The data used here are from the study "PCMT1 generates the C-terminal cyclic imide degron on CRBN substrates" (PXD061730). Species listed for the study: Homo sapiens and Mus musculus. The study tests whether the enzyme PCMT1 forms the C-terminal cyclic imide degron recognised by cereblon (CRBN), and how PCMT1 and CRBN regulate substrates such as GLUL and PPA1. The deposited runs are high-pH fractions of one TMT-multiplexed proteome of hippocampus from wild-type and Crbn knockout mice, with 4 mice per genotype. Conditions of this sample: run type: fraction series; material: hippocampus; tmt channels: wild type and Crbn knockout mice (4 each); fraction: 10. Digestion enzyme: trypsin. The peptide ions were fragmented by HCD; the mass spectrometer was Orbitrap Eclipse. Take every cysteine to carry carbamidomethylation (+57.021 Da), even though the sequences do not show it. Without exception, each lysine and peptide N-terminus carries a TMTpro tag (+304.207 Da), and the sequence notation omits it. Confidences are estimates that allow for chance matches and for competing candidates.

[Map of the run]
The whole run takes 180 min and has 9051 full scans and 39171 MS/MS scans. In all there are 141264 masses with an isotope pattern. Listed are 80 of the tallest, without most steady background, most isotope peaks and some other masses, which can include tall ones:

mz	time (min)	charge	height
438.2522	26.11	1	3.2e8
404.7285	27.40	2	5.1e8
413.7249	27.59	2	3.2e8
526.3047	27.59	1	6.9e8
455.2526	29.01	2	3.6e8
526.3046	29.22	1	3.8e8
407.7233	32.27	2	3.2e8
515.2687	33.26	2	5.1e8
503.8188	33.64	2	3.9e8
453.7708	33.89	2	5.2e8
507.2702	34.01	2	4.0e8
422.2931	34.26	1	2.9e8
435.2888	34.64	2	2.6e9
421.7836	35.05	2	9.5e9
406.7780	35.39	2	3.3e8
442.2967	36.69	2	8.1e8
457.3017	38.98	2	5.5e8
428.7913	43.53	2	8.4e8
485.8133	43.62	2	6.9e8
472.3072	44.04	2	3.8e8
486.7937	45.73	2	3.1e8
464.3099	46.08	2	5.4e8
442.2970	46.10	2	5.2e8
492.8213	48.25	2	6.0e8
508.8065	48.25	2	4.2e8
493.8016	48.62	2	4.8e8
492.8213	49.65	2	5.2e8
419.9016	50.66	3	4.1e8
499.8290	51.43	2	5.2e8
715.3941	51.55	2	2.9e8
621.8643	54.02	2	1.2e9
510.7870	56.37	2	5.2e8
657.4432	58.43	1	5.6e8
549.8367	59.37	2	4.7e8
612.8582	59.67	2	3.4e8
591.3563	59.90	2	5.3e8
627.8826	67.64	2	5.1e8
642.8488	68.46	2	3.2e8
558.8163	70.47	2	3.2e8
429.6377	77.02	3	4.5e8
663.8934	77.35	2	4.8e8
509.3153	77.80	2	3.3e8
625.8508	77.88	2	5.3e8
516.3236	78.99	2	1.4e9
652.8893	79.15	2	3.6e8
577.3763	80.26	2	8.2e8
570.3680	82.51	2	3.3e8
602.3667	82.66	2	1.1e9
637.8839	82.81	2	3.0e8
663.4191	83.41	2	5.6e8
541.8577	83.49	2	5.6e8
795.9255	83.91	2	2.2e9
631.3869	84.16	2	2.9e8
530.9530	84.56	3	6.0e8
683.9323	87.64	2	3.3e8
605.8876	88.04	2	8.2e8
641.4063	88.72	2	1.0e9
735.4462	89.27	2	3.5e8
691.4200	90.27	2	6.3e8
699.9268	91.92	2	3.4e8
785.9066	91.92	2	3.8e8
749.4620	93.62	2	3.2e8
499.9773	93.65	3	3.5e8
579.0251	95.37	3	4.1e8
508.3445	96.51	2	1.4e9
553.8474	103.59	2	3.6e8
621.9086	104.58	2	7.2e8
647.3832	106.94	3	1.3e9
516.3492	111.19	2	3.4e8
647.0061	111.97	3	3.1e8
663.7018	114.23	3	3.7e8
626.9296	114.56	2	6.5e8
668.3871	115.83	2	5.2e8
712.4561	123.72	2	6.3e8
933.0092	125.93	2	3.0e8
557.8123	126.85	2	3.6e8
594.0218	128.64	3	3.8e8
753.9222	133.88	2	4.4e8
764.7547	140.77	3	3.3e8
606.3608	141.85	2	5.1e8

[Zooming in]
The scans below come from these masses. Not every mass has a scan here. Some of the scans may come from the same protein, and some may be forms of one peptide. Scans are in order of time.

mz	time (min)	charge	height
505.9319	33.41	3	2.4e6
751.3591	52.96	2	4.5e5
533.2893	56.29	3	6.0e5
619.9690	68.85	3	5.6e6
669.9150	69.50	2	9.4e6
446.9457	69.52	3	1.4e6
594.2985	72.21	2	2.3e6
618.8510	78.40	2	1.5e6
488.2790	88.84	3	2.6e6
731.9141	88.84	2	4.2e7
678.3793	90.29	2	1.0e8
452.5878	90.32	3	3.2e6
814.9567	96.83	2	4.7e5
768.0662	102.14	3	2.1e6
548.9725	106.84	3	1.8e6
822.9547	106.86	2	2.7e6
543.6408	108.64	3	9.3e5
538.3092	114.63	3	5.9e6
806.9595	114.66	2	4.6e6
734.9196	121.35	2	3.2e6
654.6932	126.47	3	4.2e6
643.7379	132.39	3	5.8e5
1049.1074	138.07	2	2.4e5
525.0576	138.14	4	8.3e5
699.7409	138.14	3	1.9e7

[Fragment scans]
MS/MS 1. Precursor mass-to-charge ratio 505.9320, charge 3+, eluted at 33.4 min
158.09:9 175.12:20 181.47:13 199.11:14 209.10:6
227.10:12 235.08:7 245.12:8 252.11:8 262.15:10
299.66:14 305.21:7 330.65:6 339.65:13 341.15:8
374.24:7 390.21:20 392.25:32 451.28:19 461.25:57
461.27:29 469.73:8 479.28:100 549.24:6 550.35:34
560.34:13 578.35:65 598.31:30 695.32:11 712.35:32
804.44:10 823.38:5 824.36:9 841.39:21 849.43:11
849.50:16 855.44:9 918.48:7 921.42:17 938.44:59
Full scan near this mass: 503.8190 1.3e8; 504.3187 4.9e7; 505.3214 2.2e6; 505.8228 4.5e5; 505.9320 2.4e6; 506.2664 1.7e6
Sequence: SSVPENHAQSR
Certainty: 99%
Protein: Serine/arginine repetitive matrix protein 2 (Srrm2, Q8BTI8)
Peak identities:
y(1)-NH3	158.09
y(1)	175.12
int PE-CO	199.11
int HA	209.10
int PE	227.10
y(2)-NH3	245.12
int NH	252.11
y(2)	262.15
y(5)^2+	299.66
whole tag	305.21
int PEN	341.15
y(3)	390.21
b(1)	392.25
a(2)	451.28
y(4)	461.25
b(2)-H2O	461.27
y(8)^2+	469.73
b(2)	479.28
int PENHA	549.24
a(3)	550.35
b(3)-H2O	560.34
b(3)	578.35
y(5)	598.31
y(6)-NH3	695.32
y(6)	712.35
b(5)	804.44
y(7)-H2O	823.38
y(7)-NH3	824.36
y(7)	841.39
b(6)	918.48
y(8)-NH3	921.42
y(8)	938.44

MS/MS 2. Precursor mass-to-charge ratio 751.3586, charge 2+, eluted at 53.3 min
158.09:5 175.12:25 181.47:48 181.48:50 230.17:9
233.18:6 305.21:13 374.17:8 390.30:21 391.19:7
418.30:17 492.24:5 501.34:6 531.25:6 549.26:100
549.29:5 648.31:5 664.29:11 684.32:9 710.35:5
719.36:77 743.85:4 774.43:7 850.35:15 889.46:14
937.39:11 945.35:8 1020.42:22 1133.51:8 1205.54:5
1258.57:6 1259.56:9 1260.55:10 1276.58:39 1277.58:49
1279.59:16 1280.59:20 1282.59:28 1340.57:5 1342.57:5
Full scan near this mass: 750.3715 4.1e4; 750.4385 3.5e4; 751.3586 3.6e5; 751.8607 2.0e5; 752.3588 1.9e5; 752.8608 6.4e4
Sequence: LM[+15.9949]SGEDGTSER
Certainty: 99%
Protein: LIM and calponin homology domains-containing protein 1 (Limch1, Q3UH68)
Peak identities:
y(1)-NH3	158.09
y(1)	175.12
whole tag	305.21
y(3)-NH3	374.17
a(1)	390.30
y(3)	391.19
b(1)	418.30
y(4)	492.24
b(2)-CH4SO	501.34
y(5)-H2O	531.25
y(5)	549.26
y(6)	664.29
prec-CH4SO^2+	719.36
b(5)-CH4SO	774.43
y(8)	850.35
b(6)-CH4SO	889.46
y(9)	937.39
y(10)-CH4SO	1020.42

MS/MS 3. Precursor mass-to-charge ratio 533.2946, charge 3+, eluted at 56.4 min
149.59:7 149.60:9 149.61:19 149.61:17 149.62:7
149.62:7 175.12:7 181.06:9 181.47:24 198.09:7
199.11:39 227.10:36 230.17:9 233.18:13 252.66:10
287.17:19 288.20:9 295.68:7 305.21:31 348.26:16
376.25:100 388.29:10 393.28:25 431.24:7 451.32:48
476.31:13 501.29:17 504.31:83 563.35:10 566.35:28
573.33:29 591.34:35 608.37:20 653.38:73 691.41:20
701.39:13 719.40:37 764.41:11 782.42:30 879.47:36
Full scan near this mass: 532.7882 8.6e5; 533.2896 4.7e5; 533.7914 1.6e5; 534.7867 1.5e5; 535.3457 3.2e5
Sequence: AQSQPESDK
Certainty: 99%
Protein: Membrane-associated phosphatidylinositol transfer protein 3 (Pitpnm3, Q3UHE1)
Peak identities:
int PE-CO	199.11
int PE	227.10
whole tag	305.21
a(1)	348.26
b(1)	376.25
y(5)-H2O^2+	431.24
y(1)	451.32
a(2)	476.31
b(2)	504.31
a(3)	563.35
y(2)	566.35
b(3)-H2O	573.33
b(3)	591.34
y(3)	653.38
a(4)	691.41
b(4)-H2O	701.39
b(4)	719.40
y(4)-H2O	764.41
y(4)	782.42
y(5)	879.47

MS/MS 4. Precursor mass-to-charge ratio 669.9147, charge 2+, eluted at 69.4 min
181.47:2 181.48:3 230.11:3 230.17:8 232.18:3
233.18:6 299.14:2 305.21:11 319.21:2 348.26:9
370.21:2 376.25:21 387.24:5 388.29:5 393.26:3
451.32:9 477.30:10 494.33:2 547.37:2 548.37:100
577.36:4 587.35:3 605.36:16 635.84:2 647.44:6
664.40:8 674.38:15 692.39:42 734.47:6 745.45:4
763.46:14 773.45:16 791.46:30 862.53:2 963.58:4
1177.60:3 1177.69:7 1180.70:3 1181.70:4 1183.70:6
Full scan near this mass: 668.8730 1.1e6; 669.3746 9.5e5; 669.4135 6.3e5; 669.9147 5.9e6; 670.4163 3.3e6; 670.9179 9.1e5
Sequence: ATQSVPK
Certainty: 99%
Protein: GrpE protein homolog 1, mitochondrial (Grpel1, Q99LP6)
Peak identities:
int TQ	230.11
whole tag	305.21
a(1)	348.26
b(1)	376.25
y(1)	451.32
b(2)	477.30
y(2)	548.37
a(3)	577.36
b(3)-H2O	587.35
b(3)	605.36
y(3)	647.44
a(4)	664.40
b(4)-H2O	674.38
b(4)	692.39
y(4)	734.47
a(5)	763.46
b(5)-H2O	773.45
b(5)	791.46
y(5)	862.53
y(6)	963.58

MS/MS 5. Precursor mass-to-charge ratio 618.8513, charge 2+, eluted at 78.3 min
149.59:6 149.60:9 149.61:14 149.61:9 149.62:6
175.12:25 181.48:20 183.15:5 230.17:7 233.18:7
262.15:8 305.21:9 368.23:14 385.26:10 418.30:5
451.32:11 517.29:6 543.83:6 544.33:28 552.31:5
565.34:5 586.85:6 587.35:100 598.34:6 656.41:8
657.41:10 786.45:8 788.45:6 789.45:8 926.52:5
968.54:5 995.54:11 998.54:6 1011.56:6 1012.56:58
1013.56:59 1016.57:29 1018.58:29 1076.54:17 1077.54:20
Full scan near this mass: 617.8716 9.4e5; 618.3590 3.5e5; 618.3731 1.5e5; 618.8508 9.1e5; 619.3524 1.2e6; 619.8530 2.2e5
Sequence: M[+15.9949]ELGTPLR
Certainty: 90%
Protein: Serine/arginine repetitive matrix protein 2 (Srrm2, Q8BTI8)
Peak identities:
y(1)	175.12
whole tag	305.21
y(3)-NH3	368.23
y(3)	385.26
b(2)-CH4SO	517.29
prec-CH4SO^2+	586.85
y(6)	656.41
b(5)-CH4SO	788.45

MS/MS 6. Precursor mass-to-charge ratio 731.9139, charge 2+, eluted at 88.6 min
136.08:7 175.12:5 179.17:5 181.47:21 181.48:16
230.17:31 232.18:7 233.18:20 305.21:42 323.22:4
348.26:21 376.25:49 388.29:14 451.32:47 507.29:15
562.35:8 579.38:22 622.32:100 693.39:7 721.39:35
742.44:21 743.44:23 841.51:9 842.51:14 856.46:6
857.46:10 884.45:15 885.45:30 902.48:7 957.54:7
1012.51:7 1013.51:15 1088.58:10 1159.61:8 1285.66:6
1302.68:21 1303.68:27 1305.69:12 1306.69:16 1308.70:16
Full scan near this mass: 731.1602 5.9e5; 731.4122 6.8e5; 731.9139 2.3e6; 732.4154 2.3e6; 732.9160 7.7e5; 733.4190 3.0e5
Sequence: AMDVYQK
Certainty: 99%
Protein: Stress-induced-phosphoprotein 1 (Stip1, Q60864)
Peak identities:
Imm-Y	136.08
whole tag	305.21
a(1)	348.26
b(1)	376.25
y(1)	451.32
b(2)	507.29
y(2)-NH3	562.35
y(2)	579.38
b(3)	622.32
a(4)	693.39
b(4)	721.39
y(3)	742.44
y(4)	841.51
a(5)	856.46
b(5)	884.45
b(6)	1012.51

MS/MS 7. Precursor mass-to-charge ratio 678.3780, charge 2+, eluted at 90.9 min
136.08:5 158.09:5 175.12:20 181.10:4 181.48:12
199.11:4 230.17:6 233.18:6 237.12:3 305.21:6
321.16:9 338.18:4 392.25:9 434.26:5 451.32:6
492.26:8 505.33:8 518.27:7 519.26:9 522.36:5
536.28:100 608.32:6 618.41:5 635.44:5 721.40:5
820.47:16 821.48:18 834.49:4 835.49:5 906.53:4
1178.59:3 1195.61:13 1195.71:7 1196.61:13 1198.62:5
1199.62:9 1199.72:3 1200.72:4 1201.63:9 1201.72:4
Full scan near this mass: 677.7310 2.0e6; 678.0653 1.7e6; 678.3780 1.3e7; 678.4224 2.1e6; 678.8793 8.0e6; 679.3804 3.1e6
Sequence: SLLSDPTYR
Certainty: 99%
Protein: Stress-induced-phosphoprotein 1 (Stip1, Q60864)
Peak identities:
Imm-Y	136.08
y(1)-NH3	158.09
y(1)	175.12
int PT-H2O	181.10
int PT	199.11
whole tag	305.21
y(2)-NH3	321.16
y(2)	338.18
b(1)	392.25
b(2)	505.33
y(4)-H2O	518.27
y(4)-NH3	519.26
y(4)	536.28
b(3)	618.41
b(5)	820.47
Probable second peptide in the scan: ESSILAK/2 at m/z 678.42, with y(1) 451.32, y(2) 522.36, b(3) 608.32, y(3) 635.44, b(4) 721.40, b(5) 834.49

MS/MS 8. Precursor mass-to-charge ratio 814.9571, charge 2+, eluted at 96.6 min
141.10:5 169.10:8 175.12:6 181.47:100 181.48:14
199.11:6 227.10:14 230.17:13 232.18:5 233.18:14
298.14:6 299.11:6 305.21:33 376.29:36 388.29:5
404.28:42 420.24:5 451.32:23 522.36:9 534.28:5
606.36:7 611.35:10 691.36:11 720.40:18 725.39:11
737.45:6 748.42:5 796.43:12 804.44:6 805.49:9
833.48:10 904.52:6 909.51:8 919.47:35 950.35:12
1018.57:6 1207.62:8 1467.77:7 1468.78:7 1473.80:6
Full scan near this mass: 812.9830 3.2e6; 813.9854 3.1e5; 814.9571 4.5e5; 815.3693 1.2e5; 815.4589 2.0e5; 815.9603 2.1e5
Sequence: VW[+15.9949]NLANCK
Certainty: 90%
Protein: Small ribosomal subunit protein RACK1 (Rack1, P68040)
Peak identities:
whole tag	305.21
a(1)	376.29
b(1)	404.28
y(1)	451.32
b(2)	606.36
y(2)	611.35
b(3)	720.40
y(3)	725.39
y(4)	796.43
a(4)	805.49
b(4)	833.48
b(5)	904.52
y(5)	909.51
b(6)	1018.57

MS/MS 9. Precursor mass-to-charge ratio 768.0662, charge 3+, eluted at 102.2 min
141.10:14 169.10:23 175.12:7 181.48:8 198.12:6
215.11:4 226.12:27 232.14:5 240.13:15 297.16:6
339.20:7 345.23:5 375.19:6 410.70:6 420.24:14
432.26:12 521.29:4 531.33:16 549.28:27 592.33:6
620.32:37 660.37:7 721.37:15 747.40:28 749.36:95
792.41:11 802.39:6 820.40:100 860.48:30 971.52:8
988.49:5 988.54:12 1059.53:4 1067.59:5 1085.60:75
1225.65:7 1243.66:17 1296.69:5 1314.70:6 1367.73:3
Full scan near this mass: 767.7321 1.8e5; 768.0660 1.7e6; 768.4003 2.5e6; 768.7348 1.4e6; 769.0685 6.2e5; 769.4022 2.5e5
Sequence: DEAEAPAAGTPQLSEVSLGR
Certainty: 99%
Protein: Membrane-associated phosphatidylinositol transfer protein 3 (Pitpnm3, Q3UHE1)
Peak identities:
int AP-CO	141.10
int AP	169.10
y(1)	175.12
int PQ-CO	198.12
y(2)-NH3	215.11
int PQ	226.12
y(2)	232.14
int APA	240.13
int PAAG	297.16
int PQL	339.20
y(3)	345.23
b(1)	420.24
y(4)	432.26
a(2)	521.29
y(5)	531.33
b(2)	549.28
a(3)	592.33
b(3)	620.32
y(6)	660.37
a(4)	721.37
y(7)	747.40
b(4)	749.36
a(5)	792.41
b(5)-H2O	802.39
b(5)	820.40
y(8)	860.48
y(9)-NH3	971.52
b(7)	988.49
y(9)	988.54
b(8)	1059.53
y(10)-H2O	1067.59
y(10)	1085.60
y(12)-H2O	1225.65
y(12)	1243.66
y(13)-H2O	1296.69
y(13)	1314.70
y(14)-H2O	1367.73

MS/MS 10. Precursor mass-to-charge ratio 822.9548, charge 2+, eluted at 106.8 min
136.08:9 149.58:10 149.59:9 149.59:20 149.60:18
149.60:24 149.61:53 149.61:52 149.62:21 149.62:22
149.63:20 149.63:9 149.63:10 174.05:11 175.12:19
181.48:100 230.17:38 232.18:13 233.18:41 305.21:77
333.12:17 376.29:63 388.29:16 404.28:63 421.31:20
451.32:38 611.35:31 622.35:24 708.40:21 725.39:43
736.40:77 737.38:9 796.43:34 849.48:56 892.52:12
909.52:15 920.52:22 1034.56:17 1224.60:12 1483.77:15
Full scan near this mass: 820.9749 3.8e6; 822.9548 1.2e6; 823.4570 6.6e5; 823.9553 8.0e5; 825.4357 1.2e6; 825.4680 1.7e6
Relative to scan 8, this peptide measures about 16.00 Da heavier. Recurring here: scan 8's b(1), y(1), y(2), y(3), y(4) and y(5). Shifted by that mass: scan 8's b(2) to 622.35, b(3) to 736.40, b(4) to 849.48, b(5) to 920.52, b(6) to 1034.56.
Sequence: VW[+31.9898]NLANCK
Certainty: 90%
Protein: Small ribosomal subunit protein RACK1 (Rack1, P68040)
Peak identities:
whole tag	305.21
int W[+31.9898]N	333.12
a(1)	376.29
b(1)	404.28
y(1)	451.32
y(2)	611.35
b(2)	622.35
a(3)	708.40
y(3)	725.39
b(3)	736.40
y(4)	796.43
b(4)	849.48
a(5)	892.52
y(5)	909.52
b(5)	920.52
b(6)	1034.56
y(7)-NH3	1224.60

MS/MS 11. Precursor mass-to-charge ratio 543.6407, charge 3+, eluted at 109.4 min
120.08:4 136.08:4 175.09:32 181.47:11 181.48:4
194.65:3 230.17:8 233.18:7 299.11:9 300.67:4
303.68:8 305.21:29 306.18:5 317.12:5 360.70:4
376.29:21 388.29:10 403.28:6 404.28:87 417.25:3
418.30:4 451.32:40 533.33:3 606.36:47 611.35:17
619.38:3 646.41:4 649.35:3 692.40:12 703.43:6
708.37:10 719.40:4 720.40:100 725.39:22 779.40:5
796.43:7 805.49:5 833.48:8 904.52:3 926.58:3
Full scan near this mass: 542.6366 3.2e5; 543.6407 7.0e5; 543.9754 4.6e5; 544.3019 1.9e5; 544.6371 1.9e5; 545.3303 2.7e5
Same neutral mass as scan 8, at another charge, but 13 min later. Recurring here: that scan's b(2), b(3), b(4), b(5), y(1), y(2), y(3) and y(4).
Sequence: VW[+15.9949]NLANCK
Certainty: 90%
Protein: Small ribosomal subunit protein RACK1 (Rack1, P68040)
Peak identities:
whole tag	305.21
y(2)^2+	306.18
int W[+15.9949]N	317.12
a(1)	376.29
b(1)	404.28
y(1)	451.32
b(2)	606.36
y(2)	611.35
a(3)	692.40
y(3)-NH3	708.37
b(3)	720.40
y(3)	725.39
y(4)-NH3	779.40
y(4)	796.43
a(4)	805.49
b(4)	833.48
b(5)	904.52

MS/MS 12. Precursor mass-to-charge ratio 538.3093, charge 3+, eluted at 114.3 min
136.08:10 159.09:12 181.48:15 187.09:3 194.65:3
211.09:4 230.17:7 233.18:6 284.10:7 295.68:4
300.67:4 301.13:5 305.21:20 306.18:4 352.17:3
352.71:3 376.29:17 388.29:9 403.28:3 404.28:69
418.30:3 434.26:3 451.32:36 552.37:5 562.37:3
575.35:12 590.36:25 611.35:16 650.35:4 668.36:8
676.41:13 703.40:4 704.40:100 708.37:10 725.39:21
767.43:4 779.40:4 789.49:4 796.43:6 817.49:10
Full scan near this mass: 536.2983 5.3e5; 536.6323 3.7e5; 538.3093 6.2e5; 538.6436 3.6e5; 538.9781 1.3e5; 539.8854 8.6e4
Against scan 8, the neutral mass is about 15.99 Da lighter. The peaks in common include that scan's b(1), y(1), y(2), y(3) and y(4). Shifted by that mass: that scan's b(2) to 590.36, b(3) to 704.40, b(4) to 817.49.
Sequence: VWNLANCK
Certainty: 99%
Protein: Small ribosomal subunit protein RACK1 (Rack1, P68040)
Peak identities:
Imm-W	159.09
int WN	301.13
whole tag	305.21
y(2)^2+	306.18
a(1)	376.29
b(1)	404.28
y(1)	451.32
a(2)	562.37
b(2)	590.36
y(2)	611.35
a(3)	676.41
b(3)	704.40
y(3)-NH3	708.37
y(3)	725.39
y(4)-NH3	779.40
a(4)	789.49
y(4)	796.43
b(4)	817.49

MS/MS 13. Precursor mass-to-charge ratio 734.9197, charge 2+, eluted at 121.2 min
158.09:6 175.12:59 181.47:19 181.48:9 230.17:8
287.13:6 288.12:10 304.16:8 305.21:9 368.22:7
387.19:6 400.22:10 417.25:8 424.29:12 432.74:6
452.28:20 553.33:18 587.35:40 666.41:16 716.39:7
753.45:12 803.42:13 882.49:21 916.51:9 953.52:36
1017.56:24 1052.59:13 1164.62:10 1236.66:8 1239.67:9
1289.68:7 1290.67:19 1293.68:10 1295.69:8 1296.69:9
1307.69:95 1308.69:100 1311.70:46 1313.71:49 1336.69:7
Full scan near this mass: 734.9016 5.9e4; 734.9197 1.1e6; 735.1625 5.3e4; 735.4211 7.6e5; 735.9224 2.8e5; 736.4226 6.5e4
Sequence: FTISEAVLER
Certainty: 99%
Protein: LIM and calponin homology domains-containing protein 1 (Limch1, Q3UH68)
Peak identities:
y(1)-NH3	158.09
y(1)	175.12
y(2)-NH3	287.13
int SEA	288.12
y(2)	304.16
whole tag	305.21
int SEAV	387.19
y(3)-NH3	400.22
y(3)	417.25
a(1)	424.29
b(1)	452.28
b(2)	553.33
y(5)	587.35
b(3)	666.41
y(6)	716.39
b(4)	753.45
y(7)	803.42
b(5)	882.49
y(8)	916.51
b(6)	953.52
y(9)	1017.56
b(7)	1052.59

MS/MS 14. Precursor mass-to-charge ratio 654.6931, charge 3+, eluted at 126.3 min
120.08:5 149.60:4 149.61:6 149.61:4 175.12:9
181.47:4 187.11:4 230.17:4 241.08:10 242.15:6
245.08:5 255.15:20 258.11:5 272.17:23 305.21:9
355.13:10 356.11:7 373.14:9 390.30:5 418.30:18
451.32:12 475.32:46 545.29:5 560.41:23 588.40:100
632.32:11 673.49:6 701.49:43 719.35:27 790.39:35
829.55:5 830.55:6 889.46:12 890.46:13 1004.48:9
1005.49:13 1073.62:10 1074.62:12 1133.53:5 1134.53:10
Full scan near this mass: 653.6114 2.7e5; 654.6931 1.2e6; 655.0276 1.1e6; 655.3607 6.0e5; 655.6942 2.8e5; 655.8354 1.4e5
Sequence: LGLIQEDVASSCIPR
Certainty: 99%
Protein: Serine/arginine repetitive matrix protein 2 (Srrm2, Q8BTI8)
Peak identities:
y(1)	175.12
int IQ	242.15
int ED	245.08
y(2)-NH3	255.15
int QE	258.11
y(2)	272.17
whole tag	305.21
int QED-H2O	355.13
int QED	373.14
a(1)	390.30
b(1)	418.30
b(2)	475.32
y(4)	545.29
a(3)	560.41
b(3)	588.40
y(5)	632.32
a(4)	673.49
b(4)	701.49
y(6)	719.35
y(7)	790.39
b(5)	829.55
y(8)	889.46
y(8) M+1	890.46
y(9)	1004.48
b(7)	1073.62
b(7) M+1	1074.62
y(10)	1133.53

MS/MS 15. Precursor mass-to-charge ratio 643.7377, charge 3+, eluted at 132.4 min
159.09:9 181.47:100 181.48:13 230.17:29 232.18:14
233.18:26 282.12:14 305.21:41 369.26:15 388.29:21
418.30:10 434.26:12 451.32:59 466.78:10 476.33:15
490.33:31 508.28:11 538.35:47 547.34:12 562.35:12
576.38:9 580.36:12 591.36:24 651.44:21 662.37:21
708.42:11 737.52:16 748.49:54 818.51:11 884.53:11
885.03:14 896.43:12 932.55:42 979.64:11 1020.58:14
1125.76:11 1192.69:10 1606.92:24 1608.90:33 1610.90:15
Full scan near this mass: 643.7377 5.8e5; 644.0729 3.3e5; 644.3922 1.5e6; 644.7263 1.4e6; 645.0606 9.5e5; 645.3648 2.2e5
Sequence: KLEW[+15.9949]PLSK
Certainty: 90%
Protein: Glyoxalase domain-containing protein 4 (Glod4, Q9CPV4)
Peak identities:
Imm-W	159.09
whole tag	305.21
b(1)^2+	369.26
y(1)	451.32
y(5)-H2O^2+	466.78
b(3)^2+	490.33
y(2)	538.35
b(4)^2+	591.36
y(3)	651.44
b(1)	737.52
y(4)	748.49
y(5)-H2O	932.55
b(3)	979.64
y(7)	1192.69

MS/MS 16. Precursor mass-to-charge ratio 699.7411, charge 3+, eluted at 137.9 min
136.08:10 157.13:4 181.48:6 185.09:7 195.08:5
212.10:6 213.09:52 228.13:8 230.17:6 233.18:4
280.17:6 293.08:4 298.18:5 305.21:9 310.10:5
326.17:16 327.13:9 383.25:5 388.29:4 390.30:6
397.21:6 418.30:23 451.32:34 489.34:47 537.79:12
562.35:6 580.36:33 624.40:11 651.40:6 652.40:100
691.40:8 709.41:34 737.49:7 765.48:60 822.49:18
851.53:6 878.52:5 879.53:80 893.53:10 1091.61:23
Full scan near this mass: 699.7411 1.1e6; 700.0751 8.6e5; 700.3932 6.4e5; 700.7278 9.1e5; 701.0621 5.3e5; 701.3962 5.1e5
Sequence: LAYINPDLALEEK
Certainty: 99%
Protein: Stress-induced-phosphoprotein 1 (Stip1, Q60864)
Peak identities:
Imm-Y	136.08
int PD-CO	185.09
int NP	212.10
int PD	213.09
int IN	228.13
whole tag	305.21
int PDL	326.17
int NPD	327.13
a(1)	390.30
int PDLA	397.21
b(1)	418.30
y(1)	451.32
b(2)	489.34
y(2)-H2O	562.35
y(2)	580.36
a(3)	624.40
b(3)	652.40
y(3)-H2O	691.40
y(3)	709.41
a(4)	737.49
b(4)	765.48
y(4)	822.49
a(5)	851.53
b(5)	879.53
y(5)	893.53
b(7)	1091.61

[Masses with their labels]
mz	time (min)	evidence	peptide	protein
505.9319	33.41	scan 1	SSVPENHAQSR	Srrm2
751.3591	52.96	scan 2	LM[+15.9949]SGEDGTSER	Limch1
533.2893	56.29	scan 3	AQSQPESDK	Pitpnm3
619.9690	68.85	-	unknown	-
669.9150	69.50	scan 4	ATQSVPK	Grpel1
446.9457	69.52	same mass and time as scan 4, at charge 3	ATQSVPK	Grpel1
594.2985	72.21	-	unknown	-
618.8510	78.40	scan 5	M[+15.9949]ELGTPLR	Srrm2
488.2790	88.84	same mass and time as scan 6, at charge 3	AMDVYQK	Stip1
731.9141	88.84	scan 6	AMDVYQK	Stip1
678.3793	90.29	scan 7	SLLSDPTYR	Stip1
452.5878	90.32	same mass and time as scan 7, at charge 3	SLLSDPTYR	Stip1
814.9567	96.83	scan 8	VW[+15.9949]NLANCK	Rack1
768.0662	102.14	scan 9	DEAEAPAAGTPQLSEVSLGR	Pitpnm3
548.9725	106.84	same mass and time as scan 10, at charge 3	VW[+31.9898]NLANCK	Rack1
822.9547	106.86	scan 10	VW[+31.9898]NLANCK	Rack1
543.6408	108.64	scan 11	VW[+15.9949]NLANCK	Rack1
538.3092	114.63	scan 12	VWNLANCK	Rack1
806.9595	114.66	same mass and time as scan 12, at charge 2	VWNLANCK	Rack1
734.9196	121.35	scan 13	FTISEAVLER	Limch1
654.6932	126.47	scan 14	LGLIQEDVASSCIPR	Srrm2
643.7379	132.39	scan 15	KLEW[+15.9949]PLSK	Glod4
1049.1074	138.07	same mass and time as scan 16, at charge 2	LAYINPDLALEEK	Stip1
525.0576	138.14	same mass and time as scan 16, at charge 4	LAYINPDLALEEK	Stip1
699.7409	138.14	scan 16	LAYINPDLALEEK	Stip1

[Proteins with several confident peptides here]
- Scans 1, 5 and 14: 3 peptides of Serine/arginine repetitive matrix protein 2 (Srrm2, Q8BTI8). These scans cover residues 951-958, 1133-1147 and 2122-2132 of its 2703 residues.
- Scans 2 and 13: 2 peptides of LIM and calponin homology domains-containing protein 1 (Limch1, Q3UH68). These scans cover residues 395-405 and 450-459 of its 1057 residues.
- Scans 3 and 9: 2 peptides of Membrane-associated phosphatidylinositol transfer protein 3 (Pitpnm3, Q3UHE1). These scans cover residues 370-389 and 944-952 of its 974 residues.
- Scans 6, 7 and 16: 3 peptides of Stress-induced-phosphoprotein 1 (Stip1, Q60864). These scans cover residues 145-153, 352-364 and 447-453 of its 543 residues.